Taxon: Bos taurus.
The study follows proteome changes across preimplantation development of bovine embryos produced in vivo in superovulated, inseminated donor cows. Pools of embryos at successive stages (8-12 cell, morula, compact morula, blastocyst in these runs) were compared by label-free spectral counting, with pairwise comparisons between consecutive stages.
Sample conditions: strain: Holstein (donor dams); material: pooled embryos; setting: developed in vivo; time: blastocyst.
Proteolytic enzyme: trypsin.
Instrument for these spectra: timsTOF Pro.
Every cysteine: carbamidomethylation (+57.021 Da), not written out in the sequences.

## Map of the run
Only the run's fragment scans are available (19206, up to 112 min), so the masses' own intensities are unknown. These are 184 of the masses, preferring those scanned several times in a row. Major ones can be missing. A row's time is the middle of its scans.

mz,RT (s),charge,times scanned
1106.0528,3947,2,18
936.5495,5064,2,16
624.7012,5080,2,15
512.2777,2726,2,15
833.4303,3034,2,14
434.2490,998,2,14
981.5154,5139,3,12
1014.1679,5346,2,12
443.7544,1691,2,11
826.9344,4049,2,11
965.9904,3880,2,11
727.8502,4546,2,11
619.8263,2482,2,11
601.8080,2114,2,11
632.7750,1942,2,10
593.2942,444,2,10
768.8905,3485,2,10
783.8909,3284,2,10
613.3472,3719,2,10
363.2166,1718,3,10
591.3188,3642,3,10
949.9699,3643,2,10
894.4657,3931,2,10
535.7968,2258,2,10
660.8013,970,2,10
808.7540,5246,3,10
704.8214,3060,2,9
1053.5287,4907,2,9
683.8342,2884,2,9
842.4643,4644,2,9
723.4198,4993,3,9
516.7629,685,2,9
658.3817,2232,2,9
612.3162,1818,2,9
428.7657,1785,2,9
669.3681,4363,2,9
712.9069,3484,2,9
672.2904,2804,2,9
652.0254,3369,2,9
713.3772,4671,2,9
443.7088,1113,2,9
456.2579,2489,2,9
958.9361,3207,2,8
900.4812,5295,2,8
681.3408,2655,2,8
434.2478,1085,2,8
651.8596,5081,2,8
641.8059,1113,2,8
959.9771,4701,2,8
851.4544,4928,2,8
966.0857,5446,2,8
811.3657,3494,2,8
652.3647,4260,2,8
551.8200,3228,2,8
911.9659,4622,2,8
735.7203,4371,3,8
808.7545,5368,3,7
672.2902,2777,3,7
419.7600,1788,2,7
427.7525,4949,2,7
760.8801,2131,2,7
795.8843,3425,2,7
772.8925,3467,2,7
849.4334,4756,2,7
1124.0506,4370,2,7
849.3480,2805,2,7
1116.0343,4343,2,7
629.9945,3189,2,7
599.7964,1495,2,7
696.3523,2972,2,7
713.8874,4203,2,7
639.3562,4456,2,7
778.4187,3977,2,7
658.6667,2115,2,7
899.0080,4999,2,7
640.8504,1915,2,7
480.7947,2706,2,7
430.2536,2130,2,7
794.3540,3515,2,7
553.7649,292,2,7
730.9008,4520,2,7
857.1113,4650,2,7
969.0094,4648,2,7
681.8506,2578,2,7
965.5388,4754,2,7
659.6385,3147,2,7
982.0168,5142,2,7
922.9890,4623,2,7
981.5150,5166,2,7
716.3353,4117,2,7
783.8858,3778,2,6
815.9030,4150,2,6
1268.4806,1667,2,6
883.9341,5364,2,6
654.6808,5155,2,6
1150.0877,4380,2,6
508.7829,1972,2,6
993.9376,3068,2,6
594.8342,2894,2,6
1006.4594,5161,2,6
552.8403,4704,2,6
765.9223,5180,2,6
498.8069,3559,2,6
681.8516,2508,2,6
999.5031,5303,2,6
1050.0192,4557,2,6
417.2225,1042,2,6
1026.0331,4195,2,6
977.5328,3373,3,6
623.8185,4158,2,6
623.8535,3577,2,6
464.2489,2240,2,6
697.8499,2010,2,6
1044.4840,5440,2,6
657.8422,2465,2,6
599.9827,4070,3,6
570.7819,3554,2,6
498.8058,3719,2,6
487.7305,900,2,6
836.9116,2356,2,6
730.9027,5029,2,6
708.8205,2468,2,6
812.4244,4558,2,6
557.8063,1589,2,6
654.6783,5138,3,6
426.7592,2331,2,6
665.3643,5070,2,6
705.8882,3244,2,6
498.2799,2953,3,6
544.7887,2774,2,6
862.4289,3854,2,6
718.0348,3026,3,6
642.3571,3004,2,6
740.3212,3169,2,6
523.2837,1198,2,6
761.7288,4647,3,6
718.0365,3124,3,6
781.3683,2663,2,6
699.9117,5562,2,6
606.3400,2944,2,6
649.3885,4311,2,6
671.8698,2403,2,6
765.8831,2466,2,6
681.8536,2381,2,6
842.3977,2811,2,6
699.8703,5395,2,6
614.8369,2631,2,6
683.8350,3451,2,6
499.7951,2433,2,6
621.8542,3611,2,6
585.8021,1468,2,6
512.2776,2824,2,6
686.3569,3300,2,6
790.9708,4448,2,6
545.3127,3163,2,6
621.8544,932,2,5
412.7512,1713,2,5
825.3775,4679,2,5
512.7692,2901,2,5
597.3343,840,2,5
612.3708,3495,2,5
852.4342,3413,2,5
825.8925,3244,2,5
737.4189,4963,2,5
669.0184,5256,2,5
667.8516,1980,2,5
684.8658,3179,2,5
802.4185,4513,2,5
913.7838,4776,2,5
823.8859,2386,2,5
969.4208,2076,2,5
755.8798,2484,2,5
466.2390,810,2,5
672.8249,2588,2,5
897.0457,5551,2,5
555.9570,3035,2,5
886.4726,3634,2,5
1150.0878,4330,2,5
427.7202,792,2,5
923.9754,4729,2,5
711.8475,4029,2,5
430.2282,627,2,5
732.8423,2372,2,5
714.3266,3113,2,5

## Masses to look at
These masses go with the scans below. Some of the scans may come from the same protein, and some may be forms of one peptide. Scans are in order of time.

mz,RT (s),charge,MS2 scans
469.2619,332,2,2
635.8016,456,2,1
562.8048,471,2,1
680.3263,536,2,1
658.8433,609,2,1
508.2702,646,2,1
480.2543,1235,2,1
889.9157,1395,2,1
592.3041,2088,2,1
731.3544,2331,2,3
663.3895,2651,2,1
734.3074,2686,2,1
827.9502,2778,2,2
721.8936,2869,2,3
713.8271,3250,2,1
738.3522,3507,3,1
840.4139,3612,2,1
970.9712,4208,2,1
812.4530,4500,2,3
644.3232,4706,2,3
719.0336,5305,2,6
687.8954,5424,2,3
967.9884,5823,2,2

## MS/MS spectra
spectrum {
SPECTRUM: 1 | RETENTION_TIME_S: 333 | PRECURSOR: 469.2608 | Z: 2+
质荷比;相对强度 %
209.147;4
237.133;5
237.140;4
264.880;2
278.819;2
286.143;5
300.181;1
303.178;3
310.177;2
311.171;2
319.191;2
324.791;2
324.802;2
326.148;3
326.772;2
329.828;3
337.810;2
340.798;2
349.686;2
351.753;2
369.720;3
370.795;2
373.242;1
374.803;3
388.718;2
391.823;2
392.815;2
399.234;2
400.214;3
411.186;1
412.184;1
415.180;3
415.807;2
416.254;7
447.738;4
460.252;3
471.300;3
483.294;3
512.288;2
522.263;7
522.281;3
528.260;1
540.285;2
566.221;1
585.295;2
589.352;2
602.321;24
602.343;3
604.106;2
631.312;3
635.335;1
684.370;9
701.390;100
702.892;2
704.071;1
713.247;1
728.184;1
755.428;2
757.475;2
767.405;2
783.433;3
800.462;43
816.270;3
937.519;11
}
Peak assignments: 303.178 (y2 +QR), 416.254 (y3 +I), 602.321 (y5 +GE), 701.390 (y6 +V), 800.462 (y7 +V), 237.133 (b2 +HV), 522.263 (b5 +VGE), 399.234 (y3-NH3), 585.295 (y5-NH3), 684.370 (y6-NH3), 783.433 (y7-NH3), 460.252 (parent-H2O^2+), 937.519 (parent)
Best match: HVVGEIQR, probability 99%
From: Galactokinase (GALK1, A6H768)

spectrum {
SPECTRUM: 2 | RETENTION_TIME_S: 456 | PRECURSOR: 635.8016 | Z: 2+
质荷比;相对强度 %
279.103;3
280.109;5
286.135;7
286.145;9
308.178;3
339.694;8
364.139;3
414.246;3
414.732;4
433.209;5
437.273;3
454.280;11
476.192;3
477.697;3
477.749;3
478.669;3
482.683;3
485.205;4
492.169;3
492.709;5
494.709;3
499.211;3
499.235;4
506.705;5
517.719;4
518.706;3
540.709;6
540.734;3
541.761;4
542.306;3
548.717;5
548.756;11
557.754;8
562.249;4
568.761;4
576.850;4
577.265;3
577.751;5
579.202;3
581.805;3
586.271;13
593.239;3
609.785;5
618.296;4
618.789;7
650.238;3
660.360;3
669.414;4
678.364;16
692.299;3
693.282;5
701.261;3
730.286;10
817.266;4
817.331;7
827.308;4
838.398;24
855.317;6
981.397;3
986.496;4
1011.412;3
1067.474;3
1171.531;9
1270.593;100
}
Peak assignments: 454.280 (y4), 678.364 (y6 +HS), 838.398 (y7 +C), 557.754 (y9^2+ +EF), 1171.531 (y10 +G), 586.271 (y10^2+), 286.135 (b3 +VGE), 433.209 (b4 +F), 593.239 (b5 +C), 817.331 (b7 +HS), 477.697 (b8^2+ +H), 1011.412 (b9 +G), 660.360 (y6-H2O), 548.756 (y9-H2O^2+), 577.265 (y10-H2O^2+), 577.751 (y10-NH3^2+), 1270.593 (parent)
Best match: VGEFCHSHGIK, probability 99%
From: Ubiquitin-like modifier-activating enzyme 1 (UBA1, A3KMV5)

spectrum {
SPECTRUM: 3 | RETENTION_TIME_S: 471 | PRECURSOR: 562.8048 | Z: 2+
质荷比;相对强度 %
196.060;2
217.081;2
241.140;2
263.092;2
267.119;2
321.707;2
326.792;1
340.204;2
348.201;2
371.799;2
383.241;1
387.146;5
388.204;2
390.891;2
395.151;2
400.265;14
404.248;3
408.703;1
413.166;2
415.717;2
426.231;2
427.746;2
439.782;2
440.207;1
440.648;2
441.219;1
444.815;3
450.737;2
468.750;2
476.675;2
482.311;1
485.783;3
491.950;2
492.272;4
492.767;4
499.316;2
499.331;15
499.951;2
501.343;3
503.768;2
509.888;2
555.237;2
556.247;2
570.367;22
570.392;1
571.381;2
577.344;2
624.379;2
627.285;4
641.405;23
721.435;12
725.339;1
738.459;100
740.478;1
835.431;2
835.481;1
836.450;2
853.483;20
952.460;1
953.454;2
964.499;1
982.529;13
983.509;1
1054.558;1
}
Peak assignments: 400.265 (y3 +KPR), 499.331 (y4 +V), 570.367 (y5 +A), 641.405 (y6 +A), 738.459 (y7 +P), 853.483 (y8 +D), 982.529 (y9 +E), 387.146 (b4), 555.237 (b6 +PA), 725.339 (b8 +AV), 383.241 (y3-NH3), 482.311 (y4-NH3), 624.379 (y6-NH3), 721.435 (y7-NH3), 835.481 (y8-H2O), 836.450 (y8-NH3), 835.431 (b9-H2O), 413.166 (internal AEDP)
Best match: AAEDPAAVKPR, probability 99%
From: Alpha-L-iduronidase (IDUA, E1BDR2)

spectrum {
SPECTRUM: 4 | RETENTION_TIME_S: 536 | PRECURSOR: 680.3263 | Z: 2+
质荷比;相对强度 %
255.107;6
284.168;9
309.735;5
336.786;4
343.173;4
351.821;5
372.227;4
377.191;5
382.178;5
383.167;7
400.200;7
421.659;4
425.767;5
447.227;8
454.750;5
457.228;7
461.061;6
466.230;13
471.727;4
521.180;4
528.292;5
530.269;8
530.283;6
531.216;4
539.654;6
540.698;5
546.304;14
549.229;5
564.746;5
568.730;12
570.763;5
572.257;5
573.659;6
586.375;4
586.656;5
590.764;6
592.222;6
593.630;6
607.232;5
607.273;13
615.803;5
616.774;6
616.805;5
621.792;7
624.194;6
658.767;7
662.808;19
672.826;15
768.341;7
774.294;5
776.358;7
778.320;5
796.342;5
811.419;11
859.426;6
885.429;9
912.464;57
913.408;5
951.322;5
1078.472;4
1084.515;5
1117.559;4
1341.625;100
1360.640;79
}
Peak assignments: 284.168 (y2 +HK), 447.227 (y3 +Y), 546.304 (y4 +V), 811.419 (y6 +QH), 912.464 (y7 +T), 530.269 (y8^2+ +F), 615.803 (y10^2+ +NG), 549.229 (b5), 913.408 (b8 +QHV), 607.273 (b10^2+ +YH), 528.292 (y4-H2O), 531.216 (b5-H2O), 796.342 (b7-H2O), 400.200 (internal HVY)
Best match: ENGFTQHVYHK, probability 99%
From: La ribonucleoprotein 1, translational regulator (LARP1, A0AAA9SJ67)

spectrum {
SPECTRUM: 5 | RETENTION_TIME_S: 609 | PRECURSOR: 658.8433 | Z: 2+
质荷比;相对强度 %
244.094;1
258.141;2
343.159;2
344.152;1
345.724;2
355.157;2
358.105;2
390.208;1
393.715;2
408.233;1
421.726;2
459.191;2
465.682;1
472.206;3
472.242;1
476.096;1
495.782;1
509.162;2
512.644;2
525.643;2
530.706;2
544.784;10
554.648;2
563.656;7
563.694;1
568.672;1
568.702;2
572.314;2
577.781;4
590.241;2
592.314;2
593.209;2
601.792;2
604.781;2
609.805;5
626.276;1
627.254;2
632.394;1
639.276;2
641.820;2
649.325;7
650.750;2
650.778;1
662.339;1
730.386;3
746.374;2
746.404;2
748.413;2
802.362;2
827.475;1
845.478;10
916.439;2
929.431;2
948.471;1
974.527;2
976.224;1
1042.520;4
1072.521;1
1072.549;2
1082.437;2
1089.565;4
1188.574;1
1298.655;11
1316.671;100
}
Peak assignments: 746.404 (y6), 845.478 (y7 +V), 974.527 (y8 +E), 544.784 (y9^2+ +N), 343.159 (b3 +VEN), 472.206 (b4 +E), 929.431 (b8), 1042.520 (b9 +I), 258.141 (y2-NH3), 827.475 (y7-H2O), 1316.671 (parent)
Best match: VENEVDRSIQK, probability 99%
From: Tetraspanin-3 (TSPAN3, Q3SZR9)

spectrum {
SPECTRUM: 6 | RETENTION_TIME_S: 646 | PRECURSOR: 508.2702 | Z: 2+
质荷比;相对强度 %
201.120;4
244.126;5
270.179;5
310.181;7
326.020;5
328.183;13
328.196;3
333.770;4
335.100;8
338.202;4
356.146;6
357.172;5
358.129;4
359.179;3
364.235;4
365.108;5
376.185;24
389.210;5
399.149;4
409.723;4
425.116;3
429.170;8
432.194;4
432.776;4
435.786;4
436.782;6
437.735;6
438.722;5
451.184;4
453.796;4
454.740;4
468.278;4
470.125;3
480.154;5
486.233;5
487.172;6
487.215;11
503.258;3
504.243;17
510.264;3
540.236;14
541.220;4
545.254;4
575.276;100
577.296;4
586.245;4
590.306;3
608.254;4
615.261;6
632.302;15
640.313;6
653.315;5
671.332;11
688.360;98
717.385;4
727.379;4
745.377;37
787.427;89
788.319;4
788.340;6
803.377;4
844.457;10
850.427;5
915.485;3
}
Peak assignments: 376.185 (y3 +NDK), 504.243 (y4 +Q), 575.276 (y5 +A), 688.360 (y6 +I), 787.427 (y7 +V), 328.183 (b3 +EVV), 244.126 (y2-H2O), 486.233 (y4-H2O), 487.215 (y4-NH3), 671.332 (y6-NH3), 310.181 (b3-H2O), 201.120 (a2), 429.170 (internal AQND)
Best match: EVVIAQNDK, probability 99%
From: Protein transport protein Sec31A (SEC31A, A0AAA9SZZ0)

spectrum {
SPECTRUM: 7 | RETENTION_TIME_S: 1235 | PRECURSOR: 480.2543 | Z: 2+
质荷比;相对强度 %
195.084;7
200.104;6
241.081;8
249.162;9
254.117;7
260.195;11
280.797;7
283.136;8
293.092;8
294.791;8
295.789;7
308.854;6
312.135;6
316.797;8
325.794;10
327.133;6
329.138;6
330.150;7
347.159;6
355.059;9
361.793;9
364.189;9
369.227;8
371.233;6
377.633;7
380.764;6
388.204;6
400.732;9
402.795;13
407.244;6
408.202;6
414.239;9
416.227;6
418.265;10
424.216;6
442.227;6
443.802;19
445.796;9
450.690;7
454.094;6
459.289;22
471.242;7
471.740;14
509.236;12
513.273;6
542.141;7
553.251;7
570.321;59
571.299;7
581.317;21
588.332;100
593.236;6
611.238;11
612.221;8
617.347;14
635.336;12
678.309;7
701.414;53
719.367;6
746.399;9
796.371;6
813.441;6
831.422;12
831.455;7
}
Peak assignments: 260.195 (y2 +IK), 459.289 (y4 +AQ), 588.332 (y5 +E), 701.414 (y6 +I), 371.233 (y3-NH3), 570.321 (y5-H2O), 571.299 (y5-NH3), 813.441 (y7-NH3), 241.081 (b2-H2O), 796.371 (b7-NH3), 471.242 (parent-H2O^2+), 471.740 (parent-NH3^2+), 200.104 (internal AQ), 442.227 (internal IEAQ)
Best match: EEIEAQIK, probability 95%
From: 26S proteasome non-ATPase regulatory subunit 9 (PSMD9, Q3SZ19)

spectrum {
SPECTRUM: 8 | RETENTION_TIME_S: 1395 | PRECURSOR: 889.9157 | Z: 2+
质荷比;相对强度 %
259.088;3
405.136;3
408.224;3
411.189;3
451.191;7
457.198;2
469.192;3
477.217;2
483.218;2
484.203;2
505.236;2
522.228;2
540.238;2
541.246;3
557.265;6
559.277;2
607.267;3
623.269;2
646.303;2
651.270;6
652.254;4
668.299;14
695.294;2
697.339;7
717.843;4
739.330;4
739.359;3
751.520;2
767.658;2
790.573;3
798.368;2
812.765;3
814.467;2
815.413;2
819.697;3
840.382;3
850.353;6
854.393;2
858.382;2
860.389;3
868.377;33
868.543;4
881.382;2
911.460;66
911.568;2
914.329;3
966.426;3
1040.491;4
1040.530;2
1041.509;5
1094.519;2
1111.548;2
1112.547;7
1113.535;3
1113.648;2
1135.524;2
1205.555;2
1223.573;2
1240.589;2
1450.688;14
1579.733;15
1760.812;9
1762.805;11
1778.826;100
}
Peak assignments: 646.303 (y6), 911.460 (y9 +PPA), 1040.491 (y10 +E), 1111.548 (y11 +A), 697.339 (y14^2+ +PGQ), 1450.688 (y15 +G), 1579.733 (y16 +E), 854.393 (y17^2+ +Q), 483.218 (b5), 540.238 (b6 +G), 668.299 (b7 +Q), 739.330 (b8 +A), 868.377 (b9 +E), 557.265 (y5-H2O), 1094.519 (y11-NH3), 522.228 (b6-H2O), 651.270 (b7-NH3), 850.353 (b9-H2O), 840.382 (a9), 1778.826 (parent), 408.224 (internal PPAAA)
Best match: AQEGPGQAEPPAAAAEER, probability 99%
From: Na(+)/H(+) exchange regulatory cofactor NHE-RF1 (NHERF1, Q3SZK8)

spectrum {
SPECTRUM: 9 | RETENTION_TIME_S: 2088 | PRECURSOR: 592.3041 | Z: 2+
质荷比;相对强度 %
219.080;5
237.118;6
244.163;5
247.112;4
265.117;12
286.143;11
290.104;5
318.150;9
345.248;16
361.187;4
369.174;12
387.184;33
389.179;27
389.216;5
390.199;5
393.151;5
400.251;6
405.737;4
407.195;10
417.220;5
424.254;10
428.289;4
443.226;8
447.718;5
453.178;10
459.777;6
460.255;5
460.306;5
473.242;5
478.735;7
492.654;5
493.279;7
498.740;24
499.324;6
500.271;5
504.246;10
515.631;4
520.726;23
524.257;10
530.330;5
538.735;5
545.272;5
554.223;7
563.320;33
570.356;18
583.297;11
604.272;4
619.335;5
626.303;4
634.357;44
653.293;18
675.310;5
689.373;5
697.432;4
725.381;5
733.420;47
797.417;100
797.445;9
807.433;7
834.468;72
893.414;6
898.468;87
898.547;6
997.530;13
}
Peak assignments: 345.248 (y3 +VVK), 563.320 (y5 +AM[Oxidation]), 634.357 (y6 +A), 797.417 (y7 +Y), 898.468 (y8 +T), 997.530 (y9 +V), 286.143 (b3 +ADV), 387.184 (b4 +T), 499.324 (y5-CH4SO), 570.356 (y6-CH4SO), 733.420 (y7-CH4SO), 834.468 (y8-CH4SO), 369.174 (b4-H2O), 583.297 (parent-H2O^2+), 219.080 (internal AM[Oxidation]), 247.112 (internal M[Oxidation]V), 265.117 (internal TY), 453.178 (internal YAAM[Oxidation])
Best match: ADVTYAAM[Oxidation]VVK, probability 99%
From: Alpha-L-iduronidase (IDUA, E1BDR2)

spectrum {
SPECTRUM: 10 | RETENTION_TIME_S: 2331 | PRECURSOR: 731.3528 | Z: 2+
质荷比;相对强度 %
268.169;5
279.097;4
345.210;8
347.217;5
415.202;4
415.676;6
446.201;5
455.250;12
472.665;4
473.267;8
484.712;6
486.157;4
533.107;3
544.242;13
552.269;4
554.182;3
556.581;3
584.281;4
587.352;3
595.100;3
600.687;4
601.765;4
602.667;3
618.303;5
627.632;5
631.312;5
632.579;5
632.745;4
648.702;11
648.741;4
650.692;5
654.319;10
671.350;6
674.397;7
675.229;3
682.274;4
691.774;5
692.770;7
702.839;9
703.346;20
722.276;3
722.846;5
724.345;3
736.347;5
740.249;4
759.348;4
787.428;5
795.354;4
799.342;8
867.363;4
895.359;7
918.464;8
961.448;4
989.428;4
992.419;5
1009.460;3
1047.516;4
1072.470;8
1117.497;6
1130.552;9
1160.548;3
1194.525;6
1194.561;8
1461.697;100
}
Peak assignments: 345.210 (y3 +PTK), 473.267 (y4 +Q), 787.428 (y7 +NSI), 918.464 (y8 +M), 1047.516 (y9 +E), 1194.561 (y10 +M[Oxidation]), 654.319 (y11^2+ +I), 702.839 (y12^2+ +P), 268.169 (b3 +GPI), 415.202 (b4 +M[Oxidation]), 544.242 (b5 +E), 989.428 (b9), 1117.497 (b10 +Q), 1130.552 (y10-CH4SO), 961.448 (a9), 722.846 (parent-NH3^2+), 1461.697 (parent)
Best match: GPIM[Oxidation]EMNSIQPTK, probability 99%
From: Solute carrier family 2, facilitated glucose transporter member 3 (SLC2A3, P58352)

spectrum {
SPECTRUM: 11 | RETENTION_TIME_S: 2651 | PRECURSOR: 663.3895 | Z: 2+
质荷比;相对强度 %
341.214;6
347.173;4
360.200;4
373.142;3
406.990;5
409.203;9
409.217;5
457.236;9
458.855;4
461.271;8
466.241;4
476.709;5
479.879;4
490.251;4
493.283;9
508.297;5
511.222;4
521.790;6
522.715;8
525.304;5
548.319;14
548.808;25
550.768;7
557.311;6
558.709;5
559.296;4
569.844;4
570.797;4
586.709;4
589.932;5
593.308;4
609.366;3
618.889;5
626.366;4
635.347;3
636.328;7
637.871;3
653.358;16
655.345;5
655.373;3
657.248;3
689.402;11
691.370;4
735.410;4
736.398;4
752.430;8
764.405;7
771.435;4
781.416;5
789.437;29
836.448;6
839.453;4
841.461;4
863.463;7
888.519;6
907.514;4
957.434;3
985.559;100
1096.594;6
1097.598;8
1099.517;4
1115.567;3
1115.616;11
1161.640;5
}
Peak assignments: 461.271 (y4), 789.437 (y7 +TNL), 888.519 (y8 +V), 985.559 (y9 +P), 493.283 (y9^2+), 557.311 (y10^2+ +Q), 341.214 (b3 +VLQ), 752.430 (b7), 771.435 (y7-H2O), 1096.594 (y10-NH3), 548.319 (y10-H2O^2+), 548.808 (y10-NH3^2+), 735.410 (b7-NH3), 1161.640 (b11-H2O), 457.236 (internal TNLQ), 653.358 (internal PVTNLQ)
Best match: VLQPVTNLQVSK, probability 99%
From: Immunoglobulin superfamily member 3 (IGSF3, F1MJ00)

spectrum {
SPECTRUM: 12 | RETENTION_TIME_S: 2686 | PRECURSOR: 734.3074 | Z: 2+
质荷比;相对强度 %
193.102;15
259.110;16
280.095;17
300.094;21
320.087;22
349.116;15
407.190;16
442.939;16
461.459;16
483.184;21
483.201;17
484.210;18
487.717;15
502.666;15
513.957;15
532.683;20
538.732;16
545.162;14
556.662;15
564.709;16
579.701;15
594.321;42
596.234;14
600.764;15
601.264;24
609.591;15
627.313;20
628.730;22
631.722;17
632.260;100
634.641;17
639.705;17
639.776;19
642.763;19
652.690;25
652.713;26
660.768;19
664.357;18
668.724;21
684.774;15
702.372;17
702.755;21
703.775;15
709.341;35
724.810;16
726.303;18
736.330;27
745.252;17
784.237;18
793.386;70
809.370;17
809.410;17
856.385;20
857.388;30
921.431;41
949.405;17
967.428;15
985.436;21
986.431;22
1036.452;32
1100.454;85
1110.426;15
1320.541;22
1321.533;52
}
Peak assignments: 594.321 (y5), 709.341 (y6 +D), 856.385 (y7 +M[Oxidation]), 985.436 (y8 +E), 1100.454 (y9 +D), 632.260 (y10^2+ +Y), 1320.541 (y11 +G), 660.768 (y11^2+), 483.184 (b4), 921.431 (y8-CH4SO), 967.428 (y8-H2O), 484.210 (y8-H2O^2+), 1036.452 (y9-CH4SO), 986.431 (y8 isotope)
Best match: FGYDEM[Oxidation]DNGYLK, probability 99%
From: Peroxisomal acyl-coenzyme A oxidase 1 (ACOX1, Q3SZP5)

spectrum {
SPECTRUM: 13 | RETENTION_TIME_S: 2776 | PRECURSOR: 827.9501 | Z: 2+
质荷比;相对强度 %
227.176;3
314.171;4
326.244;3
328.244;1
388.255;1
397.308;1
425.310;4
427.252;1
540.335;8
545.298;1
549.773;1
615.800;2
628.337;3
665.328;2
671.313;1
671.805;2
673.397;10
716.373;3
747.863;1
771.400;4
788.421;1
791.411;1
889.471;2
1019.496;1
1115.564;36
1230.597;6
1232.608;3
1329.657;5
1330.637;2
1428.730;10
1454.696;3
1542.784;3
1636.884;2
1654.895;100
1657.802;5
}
Peak assignments: 388.255 (y3 +LQK), 673.397 (y5 +ER), 788.421 (y6 +D), 889.471 (y7 +T), 1115.564 (y9 +PE), 1230.597 (y10 +D), 615.800 (y10^2+), 1329.657 (y11 +V), 665.328 (y11^2+), 1428.730 (y12 +V), 771.400 (y13^2+ +L), 227.176 (b2 +LL), 326.244 (b3 +V), 425.310 (b4 +V), 540.335 (b5 +D), 549.773 (y9-NH3^2+), 1654.895 (parent), 314.171 (internal VVD), 427.252 (internal LVVD)
Best match: LLVVDPETDERLQK, probability 99%
From: Na(+)/H(+) exchange regulatory cofactor NHE-RF1 (NHERF1, Q3SZK8)

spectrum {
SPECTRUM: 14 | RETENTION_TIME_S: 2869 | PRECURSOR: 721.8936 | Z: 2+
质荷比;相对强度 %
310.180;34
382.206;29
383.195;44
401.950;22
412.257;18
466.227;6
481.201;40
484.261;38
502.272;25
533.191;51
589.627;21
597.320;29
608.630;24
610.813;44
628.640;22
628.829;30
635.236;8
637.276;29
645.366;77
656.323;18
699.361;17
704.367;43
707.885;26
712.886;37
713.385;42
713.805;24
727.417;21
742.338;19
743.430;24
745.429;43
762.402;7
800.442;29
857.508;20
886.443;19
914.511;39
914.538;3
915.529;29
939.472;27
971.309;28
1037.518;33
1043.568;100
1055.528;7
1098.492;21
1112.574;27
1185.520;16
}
Peak assignments: 645.366 (y5), 857.508 (y7 +LV), 914.538 (y8 +G), 1043.568 (y9 +E), 699.361 (b7), 1055.528 (b10 +VQE), 382.206 (b4-H2O), 383.195 (b4-NH3), 1037.518 (b10-H2O), 712.886 (parent-H2O^2+), 713.385 (parent-NH3^2+)
Best match: LGTQEGLVQELQK, probability 99%
From: Kinesin-like protein (KIFC1, A0AAA9SUF6)

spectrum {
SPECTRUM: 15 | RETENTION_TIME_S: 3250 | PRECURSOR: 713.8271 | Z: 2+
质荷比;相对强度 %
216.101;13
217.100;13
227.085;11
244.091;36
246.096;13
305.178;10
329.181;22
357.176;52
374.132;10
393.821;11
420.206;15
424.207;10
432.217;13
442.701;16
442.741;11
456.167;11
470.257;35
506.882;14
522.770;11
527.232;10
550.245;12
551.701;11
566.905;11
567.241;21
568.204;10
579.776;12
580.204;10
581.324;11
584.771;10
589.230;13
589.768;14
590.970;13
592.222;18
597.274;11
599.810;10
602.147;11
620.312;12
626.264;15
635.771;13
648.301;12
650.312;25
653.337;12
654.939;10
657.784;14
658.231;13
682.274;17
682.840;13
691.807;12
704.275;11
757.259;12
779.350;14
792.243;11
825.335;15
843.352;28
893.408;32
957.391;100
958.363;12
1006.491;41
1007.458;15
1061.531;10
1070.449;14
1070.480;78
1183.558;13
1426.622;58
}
Peak assignments: 305.178 (y3 +SAK), 420.206 (y4 +D), 567.241 (y5 +M[Oxidation]), 843.352 (y7 +EF), 957.391 (y8 +N), 1070.480 (y9 +L), 1183.558 (y10 +L), 244.091 (b2 +NE), 357.176 (b3 +L), 470.257 (b4 +L), 650.312 (y6-CH4SO), 779.350 (y7-CH4SO), 825.335 (y7-H2O), 527.232 (y9-NH3^2+), 329.181 (a3)
Best match: NELLNEFM[Oxidation]DSAK, probability 99%
From: Small ribosomal subunit protein mS39 (PTCD3, Q2KI62)

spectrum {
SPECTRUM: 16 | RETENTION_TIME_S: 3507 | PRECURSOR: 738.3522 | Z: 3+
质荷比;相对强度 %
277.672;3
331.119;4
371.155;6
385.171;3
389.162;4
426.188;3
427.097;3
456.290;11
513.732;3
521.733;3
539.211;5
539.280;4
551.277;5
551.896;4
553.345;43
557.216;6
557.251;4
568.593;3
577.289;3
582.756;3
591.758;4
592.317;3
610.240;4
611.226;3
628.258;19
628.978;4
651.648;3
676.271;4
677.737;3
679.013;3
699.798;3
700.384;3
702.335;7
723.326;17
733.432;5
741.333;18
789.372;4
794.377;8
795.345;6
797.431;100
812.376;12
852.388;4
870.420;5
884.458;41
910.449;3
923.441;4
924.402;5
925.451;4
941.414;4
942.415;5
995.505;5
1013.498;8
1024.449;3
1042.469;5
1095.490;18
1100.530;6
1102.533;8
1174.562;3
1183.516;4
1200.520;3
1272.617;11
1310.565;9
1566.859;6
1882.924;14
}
Peak assignments: 456.290 (y4), 553.345 (y5 +P), 700.384 (y6 +M[Oxidation]), 797.431 (y7 +P), 884.458 (y8 +S), 1013.498 (y9 +E), 1100.530 (y10 +S), 1272.617 (y12 +TA), 1882.924 (y18), 331.119 (b3 +ENS), 557.216 (b5 +PE), 628.258 (b6 +A), 741.333 (b7 +L), 812.376 (b8 +A), 941.414 (b9 +E), 1042.469 (b10 +T), 1200.520 (b12 +AS), 733.432 (y7-CH4SO), 995.505 (y9-H2O), 577.289 (y11-H2O^2+), 539.211 (b5-H2O), 610.240 (b6-H2O), 611.226 (b6-NH3), 723.326 (b7-H2O), 794.377 (b8-H2O), 795.345 (b8-NH3), 924.402 (b9-NH3), 1024.449 (b10-H2O), 1095.490 (b11-H2O), 1183.516 (b12-NH3), 385.171 (internal SPEA), 389.162 (internal ETAS), 942.415 (b9 isotope)
Best match: ENSPEALAETASESPM[Oxidation]PPLAR, probability 99%
From: Na(+)/H(+) exchange regulatory cofactor NHE-RF1 (NHERF1, Q3SZK8)

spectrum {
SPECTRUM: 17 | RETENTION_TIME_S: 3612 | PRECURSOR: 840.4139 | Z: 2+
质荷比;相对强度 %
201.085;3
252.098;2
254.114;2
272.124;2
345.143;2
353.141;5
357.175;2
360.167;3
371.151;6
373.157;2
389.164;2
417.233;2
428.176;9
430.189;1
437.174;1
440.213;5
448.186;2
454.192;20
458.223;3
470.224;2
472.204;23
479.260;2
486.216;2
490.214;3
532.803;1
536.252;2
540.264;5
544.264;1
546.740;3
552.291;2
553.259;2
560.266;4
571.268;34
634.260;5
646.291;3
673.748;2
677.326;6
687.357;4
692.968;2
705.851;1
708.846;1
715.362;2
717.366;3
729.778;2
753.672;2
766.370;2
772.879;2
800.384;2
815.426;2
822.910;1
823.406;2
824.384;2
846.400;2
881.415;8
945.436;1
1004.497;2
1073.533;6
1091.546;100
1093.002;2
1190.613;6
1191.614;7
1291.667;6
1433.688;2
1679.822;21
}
Peak assignments: 540.264 (y4), 677.326 (y5 +H), 824.384 (y6 +F), 881.415 (y7 +G), 1091.546 (y9 +PL), 1190.613 (y10 +V), 1291.667 (y11 +T), 201.085 (b2 +[Acetyl]-AS), 389.164 (b4 +ST), 490.214 (b5 +T), 1073.533 (y9-H2O), 371.151 (b4-H2O), 472.204 (b5-H2O), 571.268 (b6-H2O), 1679.822 (parent), 552.291 (internal PLGFH), 1191.614 (y10 isotope)
Best match: [Acetyl]-ASSTTVPLGFHYETK, probability 99%
From: BCL2 like 13 (BCL2L13, A0AAA9SC71)

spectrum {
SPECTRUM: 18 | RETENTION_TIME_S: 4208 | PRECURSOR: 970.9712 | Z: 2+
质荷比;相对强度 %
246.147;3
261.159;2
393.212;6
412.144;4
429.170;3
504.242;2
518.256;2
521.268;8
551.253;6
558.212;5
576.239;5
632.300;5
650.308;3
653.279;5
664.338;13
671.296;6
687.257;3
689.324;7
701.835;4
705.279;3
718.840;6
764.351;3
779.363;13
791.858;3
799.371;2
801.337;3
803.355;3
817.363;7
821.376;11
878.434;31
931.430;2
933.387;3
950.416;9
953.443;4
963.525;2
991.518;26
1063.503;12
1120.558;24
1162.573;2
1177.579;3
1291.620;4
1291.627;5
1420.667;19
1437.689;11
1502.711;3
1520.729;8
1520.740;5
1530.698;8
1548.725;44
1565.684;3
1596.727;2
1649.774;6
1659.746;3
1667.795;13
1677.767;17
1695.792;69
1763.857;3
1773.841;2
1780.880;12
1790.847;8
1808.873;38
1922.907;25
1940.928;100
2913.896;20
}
Peak assignments: none
Best match: no reliable match

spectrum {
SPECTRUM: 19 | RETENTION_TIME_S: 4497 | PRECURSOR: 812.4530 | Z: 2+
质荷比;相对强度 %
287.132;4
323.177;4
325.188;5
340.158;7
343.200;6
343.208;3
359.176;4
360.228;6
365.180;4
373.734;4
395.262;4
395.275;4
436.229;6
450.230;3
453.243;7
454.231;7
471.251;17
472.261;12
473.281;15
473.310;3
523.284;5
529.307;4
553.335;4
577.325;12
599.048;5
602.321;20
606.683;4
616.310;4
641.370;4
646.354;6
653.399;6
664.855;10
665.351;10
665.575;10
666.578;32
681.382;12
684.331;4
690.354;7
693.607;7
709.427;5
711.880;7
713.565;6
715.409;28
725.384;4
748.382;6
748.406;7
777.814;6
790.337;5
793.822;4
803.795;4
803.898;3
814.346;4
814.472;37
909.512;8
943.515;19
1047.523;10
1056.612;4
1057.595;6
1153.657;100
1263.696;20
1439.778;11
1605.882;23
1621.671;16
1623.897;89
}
Peak assignments: 473.281 (y4), 602.321 (y5 +E), 715.409 (y6 +L), 814.472 (y7 +V), 943.515 (y8 +E), 472.261 (y8^2+), 1056.612 (y9 +L), 1153.657 (y10 +P), 577.325 (y10^2+), 641.370 (y11^2+ +Q), 1439.778 (y13 +GT), 343.200 (b4), 471.251 (b5 +Q), 681.382 (b7 +PL), 909.512 (b9 +EV), 1263.696 (y11-H2O), 711.880 (y13-NH3^2+), 325.188 (b4-H2O), 453.243 (b5-H2O), 454.231 (b5-NH3), 653.399 (a7), 1623.897 (parent), 287.132 (internal GTQ)
Best match: LAGTQPLEVLEAVQR, probability 99%
From: Ubiquitin-like modifier-activating enzyme 1 (UBA1, A3KMV5)

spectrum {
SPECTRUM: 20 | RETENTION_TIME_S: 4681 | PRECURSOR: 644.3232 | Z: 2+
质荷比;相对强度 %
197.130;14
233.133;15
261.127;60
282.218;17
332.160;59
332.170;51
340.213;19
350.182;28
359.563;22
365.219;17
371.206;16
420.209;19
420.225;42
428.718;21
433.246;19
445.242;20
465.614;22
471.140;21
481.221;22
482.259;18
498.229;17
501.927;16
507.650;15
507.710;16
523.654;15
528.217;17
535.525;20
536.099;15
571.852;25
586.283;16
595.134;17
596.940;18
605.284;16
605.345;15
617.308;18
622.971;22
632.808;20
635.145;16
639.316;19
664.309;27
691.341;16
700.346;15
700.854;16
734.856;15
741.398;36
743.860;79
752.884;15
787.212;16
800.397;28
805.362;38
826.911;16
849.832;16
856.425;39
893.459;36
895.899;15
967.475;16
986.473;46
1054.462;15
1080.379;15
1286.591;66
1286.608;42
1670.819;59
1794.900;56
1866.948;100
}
Peak assignments: none
Best match: no reliable match

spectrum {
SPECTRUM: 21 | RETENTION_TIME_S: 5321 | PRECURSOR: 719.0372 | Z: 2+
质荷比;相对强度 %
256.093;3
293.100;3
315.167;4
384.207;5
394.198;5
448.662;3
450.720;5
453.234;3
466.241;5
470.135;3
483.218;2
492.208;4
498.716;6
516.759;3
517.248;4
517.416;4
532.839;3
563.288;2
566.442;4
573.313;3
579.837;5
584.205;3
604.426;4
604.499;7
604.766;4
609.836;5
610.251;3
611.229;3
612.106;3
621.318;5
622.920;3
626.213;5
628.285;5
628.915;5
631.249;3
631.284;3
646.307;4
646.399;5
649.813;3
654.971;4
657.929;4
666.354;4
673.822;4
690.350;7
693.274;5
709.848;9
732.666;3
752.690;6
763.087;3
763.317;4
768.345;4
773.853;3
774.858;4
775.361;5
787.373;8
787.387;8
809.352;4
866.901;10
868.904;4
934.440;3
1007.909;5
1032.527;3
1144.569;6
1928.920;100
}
Peak assignments: none
Best match: no peptide assigned

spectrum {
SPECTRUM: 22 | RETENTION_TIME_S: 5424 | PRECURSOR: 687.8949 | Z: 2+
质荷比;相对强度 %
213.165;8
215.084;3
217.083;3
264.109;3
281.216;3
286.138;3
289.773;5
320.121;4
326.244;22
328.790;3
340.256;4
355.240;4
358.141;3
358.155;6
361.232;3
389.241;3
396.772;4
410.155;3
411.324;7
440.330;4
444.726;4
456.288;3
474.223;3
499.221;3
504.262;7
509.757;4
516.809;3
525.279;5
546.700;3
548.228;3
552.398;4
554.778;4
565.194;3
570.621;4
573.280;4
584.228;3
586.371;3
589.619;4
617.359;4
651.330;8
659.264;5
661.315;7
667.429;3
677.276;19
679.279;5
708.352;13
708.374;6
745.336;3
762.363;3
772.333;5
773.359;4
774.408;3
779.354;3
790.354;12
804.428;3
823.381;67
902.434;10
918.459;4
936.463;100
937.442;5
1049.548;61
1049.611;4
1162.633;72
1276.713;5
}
Peak assignments: 389.241 (y3 +ELK), 504.262 (y4 +D), 651.330 (y5 +F), 708.352 (y6 +G), 823.381 (y7 +D), 936.463 (y8 +L), 1049.548 (y9 +I), 525.279 (y9^2+), 1162.633 (y10 +L), 326.244 (b3 +VLL), 667.429 (b6 +ILD), 918.459 (y8-H2O), 286.138 (internal LDG), 320.121 (internal DGF), 340.256 (internal LLI)
Best match: VLLILDGFDELK, probability 99%
From: NACHT domain-containing protein (LOC100301263, G3N2C1)

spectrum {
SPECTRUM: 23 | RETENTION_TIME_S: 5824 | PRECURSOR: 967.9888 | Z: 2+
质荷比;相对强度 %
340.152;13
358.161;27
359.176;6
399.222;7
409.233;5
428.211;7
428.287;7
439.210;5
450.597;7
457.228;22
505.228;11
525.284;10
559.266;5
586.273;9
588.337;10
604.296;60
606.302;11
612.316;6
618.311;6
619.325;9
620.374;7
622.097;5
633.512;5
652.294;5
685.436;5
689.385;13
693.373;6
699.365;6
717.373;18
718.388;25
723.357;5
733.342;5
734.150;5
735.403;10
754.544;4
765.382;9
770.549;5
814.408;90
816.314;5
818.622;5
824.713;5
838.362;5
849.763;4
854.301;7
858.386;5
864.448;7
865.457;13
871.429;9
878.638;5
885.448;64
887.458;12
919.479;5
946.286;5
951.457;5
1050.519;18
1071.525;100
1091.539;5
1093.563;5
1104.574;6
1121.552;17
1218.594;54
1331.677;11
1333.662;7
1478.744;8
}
Peak assignments: 428.287 (y4), 814.408 (y7 +PEC), 885.448 (y8 +A), 1071.525 (y9 +W), 1218.594 (y10 +F), 1331.677 (y11 +I), 1478.744 (y12 +F), 358.161 (b3 +EDL), 457.228 (b4 +V), 604.296 (b5 +F), 717.373 (b6 +I), 864.448 (b7 +F), 1050.519 (b8 +W), 1121.552 (b9 +A), 340.152 (b3-H2O), 699.365 (b6-H2O), 689.385 (a6), 1093.563 (a9)
Best match: EDLVFIFWAPECAPLK, probability 99%
From: Cofilin-1 (CFL1, Q5E9F7)

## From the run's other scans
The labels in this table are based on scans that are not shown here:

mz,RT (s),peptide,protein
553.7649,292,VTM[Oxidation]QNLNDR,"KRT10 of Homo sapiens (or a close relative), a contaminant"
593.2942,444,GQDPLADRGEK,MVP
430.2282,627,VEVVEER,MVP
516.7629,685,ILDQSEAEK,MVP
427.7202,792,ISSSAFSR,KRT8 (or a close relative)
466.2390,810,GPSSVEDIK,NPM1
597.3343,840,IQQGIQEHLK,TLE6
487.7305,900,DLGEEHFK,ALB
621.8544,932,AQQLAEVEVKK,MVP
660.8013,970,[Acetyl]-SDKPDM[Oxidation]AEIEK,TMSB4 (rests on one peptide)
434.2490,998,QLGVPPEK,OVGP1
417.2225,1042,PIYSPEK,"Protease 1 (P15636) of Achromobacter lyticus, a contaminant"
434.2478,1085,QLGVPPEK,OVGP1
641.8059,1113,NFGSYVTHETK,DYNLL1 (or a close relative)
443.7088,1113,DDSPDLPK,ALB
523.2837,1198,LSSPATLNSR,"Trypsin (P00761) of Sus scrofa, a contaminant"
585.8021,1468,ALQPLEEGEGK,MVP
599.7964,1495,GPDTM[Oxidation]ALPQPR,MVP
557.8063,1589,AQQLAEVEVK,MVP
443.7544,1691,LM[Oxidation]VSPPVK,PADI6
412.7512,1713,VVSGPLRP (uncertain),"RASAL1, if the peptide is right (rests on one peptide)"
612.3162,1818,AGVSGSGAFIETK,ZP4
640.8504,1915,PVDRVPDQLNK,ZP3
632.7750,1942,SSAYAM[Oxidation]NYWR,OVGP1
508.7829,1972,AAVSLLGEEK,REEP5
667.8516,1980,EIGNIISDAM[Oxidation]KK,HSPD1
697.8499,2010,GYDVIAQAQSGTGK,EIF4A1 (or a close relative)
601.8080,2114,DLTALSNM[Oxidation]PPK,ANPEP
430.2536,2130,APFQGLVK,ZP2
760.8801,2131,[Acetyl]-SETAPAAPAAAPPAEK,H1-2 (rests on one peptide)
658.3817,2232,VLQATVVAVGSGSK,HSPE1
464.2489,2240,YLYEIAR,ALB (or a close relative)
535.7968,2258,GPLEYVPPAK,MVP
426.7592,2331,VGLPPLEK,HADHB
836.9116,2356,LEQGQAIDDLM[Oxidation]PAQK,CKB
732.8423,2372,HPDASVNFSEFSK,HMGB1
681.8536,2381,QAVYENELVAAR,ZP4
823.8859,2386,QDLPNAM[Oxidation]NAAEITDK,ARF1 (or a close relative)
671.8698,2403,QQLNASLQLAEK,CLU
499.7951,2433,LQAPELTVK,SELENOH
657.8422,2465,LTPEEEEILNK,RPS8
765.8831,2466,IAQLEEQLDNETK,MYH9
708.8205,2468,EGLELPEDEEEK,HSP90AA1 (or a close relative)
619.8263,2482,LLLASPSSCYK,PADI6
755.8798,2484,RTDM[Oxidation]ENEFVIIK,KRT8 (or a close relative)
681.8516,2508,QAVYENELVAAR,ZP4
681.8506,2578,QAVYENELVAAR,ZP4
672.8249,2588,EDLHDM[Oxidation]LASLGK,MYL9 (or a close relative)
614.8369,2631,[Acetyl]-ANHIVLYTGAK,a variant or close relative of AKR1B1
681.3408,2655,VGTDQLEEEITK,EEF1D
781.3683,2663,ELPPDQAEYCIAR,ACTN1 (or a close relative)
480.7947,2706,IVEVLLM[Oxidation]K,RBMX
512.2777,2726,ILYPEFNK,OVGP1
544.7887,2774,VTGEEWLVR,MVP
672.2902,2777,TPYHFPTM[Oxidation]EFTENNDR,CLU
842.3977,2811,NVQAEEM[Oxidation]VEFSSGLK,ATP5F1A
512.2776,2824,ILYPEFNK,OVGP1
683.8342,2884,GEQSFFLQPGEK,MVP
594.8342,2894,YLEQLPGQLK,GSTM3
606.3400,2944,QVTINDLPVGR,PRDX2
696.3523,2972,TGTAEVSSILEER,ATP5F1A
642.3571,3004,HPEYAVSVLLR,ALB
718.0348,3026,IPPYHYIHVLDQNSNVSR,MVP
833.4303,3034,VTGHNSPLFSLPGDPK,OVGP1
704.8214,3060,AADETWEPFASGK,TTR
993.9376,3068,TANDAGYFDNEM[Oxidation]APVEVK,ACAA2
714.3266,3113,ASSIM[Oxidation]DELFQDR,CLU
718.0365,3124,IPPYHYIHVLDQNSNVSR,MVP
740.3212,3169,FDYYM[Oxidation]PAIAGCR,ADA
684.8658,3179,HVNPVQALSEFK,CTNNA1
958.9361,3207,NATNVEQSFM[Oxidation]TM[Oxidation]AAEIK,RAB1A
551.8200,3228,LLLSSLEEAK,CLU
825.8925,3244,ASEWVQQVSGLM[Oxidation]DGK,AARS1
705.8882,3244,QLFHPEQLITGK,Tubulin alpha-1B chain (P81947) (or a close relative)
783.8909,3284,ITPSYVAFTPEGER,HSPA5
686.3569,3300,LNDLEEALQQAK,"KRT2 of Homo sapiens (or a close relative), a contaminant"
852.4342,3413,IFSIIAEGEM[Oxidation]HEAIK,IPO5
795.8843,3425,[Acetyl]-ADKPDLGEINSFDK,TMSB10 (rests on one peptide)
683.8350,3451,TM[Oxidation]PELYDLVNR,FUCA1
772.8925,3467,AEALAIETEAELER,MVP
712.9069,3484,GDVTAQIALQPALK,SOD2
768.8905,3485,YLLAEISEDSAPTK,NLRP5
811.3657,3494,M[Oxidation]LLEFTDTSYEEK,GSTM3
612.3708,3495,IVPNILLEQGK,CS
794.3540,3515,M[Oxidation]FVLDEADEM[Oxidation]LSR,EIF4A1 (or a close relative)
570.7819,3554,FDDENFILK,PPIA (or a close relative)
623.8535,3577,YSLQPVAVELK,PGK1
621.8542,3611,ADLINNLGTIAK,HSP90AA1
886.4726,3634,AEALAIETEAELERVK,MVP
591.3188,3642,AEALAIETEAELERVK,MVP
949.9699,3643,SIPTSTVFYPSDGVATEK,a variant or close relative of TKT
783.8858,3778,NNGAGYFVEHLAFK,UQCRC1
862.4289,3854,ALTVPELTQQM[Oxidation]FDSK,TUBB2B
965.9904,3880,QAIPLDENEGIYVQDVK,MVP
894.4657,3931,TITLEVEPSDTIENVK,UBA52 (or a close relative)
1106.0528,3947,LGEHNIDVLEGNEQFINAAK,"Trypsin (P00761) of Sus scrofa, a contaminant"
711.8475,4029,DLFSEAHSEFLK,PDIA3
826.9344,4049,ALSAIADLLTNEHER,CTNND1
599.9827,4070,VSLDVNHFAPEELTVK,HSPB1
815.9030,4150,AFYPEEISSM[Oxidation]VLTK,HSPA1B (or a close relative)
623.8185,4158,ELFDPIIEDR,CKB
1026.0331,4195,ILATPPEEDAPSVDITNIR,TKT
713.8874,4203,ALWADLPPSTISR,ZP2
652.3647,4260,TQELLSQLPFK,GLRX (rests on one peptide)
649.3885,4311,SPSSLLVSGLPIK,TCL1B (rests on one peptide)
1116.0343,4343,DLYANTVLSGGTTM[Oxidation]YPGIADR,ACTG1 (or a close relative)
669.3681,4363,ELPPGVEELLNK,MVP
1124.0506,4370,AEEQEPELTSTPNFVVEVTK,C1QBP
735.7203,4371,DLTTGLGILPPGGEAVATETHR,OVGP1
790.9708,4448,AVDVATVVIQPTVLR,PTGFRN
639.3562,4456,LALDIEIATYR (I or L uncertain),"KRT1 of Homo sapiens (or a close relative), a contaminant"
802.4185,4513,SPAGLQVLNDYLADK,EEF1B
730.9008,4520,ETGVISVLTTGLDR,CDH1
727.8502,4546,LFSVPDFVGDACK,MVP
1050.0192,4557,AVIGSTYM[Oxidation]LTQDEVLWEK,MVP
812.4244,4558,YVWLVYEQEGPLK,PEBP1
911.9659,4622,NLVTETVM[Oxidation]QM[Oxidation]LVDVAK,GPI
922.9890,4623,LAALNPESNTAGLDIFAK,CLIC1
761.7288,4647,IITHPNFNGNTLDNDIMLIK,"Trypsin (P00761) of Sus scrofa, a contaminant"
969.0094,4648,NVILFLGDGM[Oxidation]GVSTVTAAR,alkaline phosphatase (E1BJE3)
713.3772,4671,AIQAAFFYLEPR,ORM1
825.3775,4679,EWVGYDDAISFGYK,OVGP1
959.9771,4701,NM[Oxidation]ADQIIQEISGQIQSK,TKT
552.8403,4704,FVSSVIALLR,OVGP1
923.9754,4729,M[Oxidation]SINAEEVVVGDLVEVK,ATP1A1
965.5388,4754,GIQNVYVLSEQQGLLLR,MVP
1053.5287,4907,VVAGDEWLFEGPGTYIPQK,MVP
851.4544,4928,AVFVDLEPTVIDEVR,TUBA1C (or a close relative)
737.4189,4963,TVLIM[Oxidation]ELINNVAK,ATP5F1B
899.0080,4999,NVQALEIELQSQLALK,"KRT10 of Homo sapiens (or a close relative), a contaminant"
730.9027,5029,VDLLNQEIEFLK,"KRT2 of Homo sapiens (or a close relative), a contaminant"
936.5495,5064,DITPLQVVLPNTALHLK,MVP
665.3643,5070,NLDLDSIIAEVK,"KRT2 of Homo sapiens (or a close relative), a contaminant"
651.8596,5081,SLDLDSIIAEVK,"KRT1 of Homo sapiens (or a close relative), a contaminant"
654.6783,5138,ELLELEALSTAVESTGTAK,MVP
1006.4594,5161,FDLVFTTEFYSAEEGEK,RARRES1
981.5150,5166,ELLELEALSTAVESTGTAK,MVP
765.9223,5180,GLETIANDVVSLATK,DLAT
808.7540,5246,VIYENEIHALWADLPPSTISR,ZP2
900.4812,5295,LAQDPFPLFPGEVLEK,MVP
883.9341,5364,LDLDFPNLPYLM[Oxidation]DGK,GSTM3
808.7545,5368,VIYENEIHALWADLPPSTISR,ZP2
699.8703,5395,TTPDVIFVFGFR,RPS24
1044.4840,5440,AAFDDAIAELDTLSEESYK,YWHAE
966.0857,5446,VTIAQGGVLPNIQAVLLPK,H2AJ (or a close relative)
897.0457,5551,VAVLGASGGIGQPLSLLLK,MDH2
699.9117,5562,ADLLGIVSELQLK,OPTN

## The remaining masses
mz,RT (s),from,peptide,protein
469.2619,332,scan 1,HVVGEIQR,GALK1
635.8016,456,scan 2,VGEFCHSHGIK,UBA1
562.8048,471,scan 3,AAEDPAAVKPR,IDUA
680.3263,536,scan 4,ENGFTQHVYHK,LARP1
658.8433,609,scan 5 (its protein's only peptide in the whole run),VENEVDRSIQK,TSPAN3 (rests on one peptide)
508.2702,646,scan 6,EVVIAQNDK,SEC31A
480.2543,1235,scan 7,EEIEAQIK,PSMD9
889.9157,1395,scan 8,AQEGPGQAEPPAAAAEER,NHERF1
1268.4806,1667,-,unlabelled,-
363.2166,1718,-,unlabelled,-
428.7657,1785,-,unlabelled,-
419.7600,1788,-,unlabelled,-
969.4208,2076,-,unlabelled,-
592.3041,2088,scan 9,ADVTYAAM[Oxidation]VVK,IDUA
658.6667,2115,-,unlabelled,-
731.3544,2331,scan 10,GPIM[Oxidation]EMNSIQPTK,SLC2A3
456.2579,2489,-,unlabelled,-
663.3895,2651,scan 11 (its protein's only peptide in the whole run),VLQPVTNLQVSK,IGSF3 (rests on one peptide)
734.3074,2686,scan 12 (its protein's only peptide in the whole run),FGYDEM[Oxidation]DNGYLK,ACOX1 (rests on one peptide)
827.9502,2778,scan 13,LLVVDPETDERLQK,NHERF1
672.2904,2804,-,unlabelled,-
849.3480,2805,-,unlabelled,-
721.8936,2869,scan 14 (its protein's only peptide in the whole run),LGTQEGLVQELQK,KIFC1 (rests on one peptide)
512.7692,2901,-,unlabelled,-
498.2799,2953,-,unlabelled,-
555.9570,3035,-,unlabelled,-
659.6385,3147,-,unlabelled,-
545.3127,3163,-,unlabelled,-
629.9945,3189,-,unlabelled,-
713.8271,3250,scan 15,NELLNEFM[Oxidation]DSAK,PTCD3
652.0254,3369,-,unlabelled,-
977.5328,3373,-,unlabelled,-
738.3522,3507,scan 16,ENSPEALAETASESPM[Oxidation]PPLAR,NHERF1
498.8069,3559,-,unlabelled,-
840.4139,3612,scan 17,[Acetyl]-ASSTTVPLGFHYETK,BCL2L13
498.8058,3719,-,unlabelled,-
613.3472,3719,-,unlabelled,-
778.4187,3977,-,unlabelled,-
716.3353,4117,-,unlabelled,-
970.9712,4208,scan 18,unlabelled,-
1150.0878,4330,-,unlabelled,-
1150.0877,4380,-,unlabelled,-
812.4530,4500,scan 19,LAGTQPLEVLEAVQR,UBA1
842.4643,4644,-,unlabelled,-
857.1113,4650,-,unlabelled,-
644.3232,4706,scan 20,unlabelled,-
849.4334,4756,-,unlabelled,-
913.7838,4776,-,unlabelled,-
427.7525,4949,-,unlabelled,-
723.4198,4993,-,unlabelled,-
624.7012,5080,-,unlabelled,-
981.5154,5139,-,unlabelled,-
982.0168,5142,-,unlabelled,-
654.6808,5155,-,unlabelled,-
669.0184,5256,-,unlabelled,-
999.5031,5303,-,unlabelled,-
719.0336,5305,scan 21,unlabelled,-
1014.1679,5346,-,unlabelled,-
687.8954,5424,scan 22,VLLILDGFDELK,NACHT domain-containing protein (G3N2C1)
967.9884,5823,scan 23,EDLVFIFWAPECAPLK,CFL1

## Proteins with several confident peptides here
- Scans 2 and 19: 2 peptides of Ubiquitin-like modifier-activating enzyme 1 (UBA1, A3KMV5). These scans cover residues 175-185 and 679-693 of its 1058 residues.
- Scans 3 and 9: 2 peptides of Alpha-L-iduronidase (IDUA, E1BDR2). These scans cover residues 313-323 and 505-515 of its 651 residues.
- Scans 8, 13 and 16: 3 peptides of Na(+)/H(+) exchange regulatory cofactor NHE-RF1 (NHERF1, Q3SZK8). These scans cover residues 88-101, 113-130 and 275-295 of its 368 residues.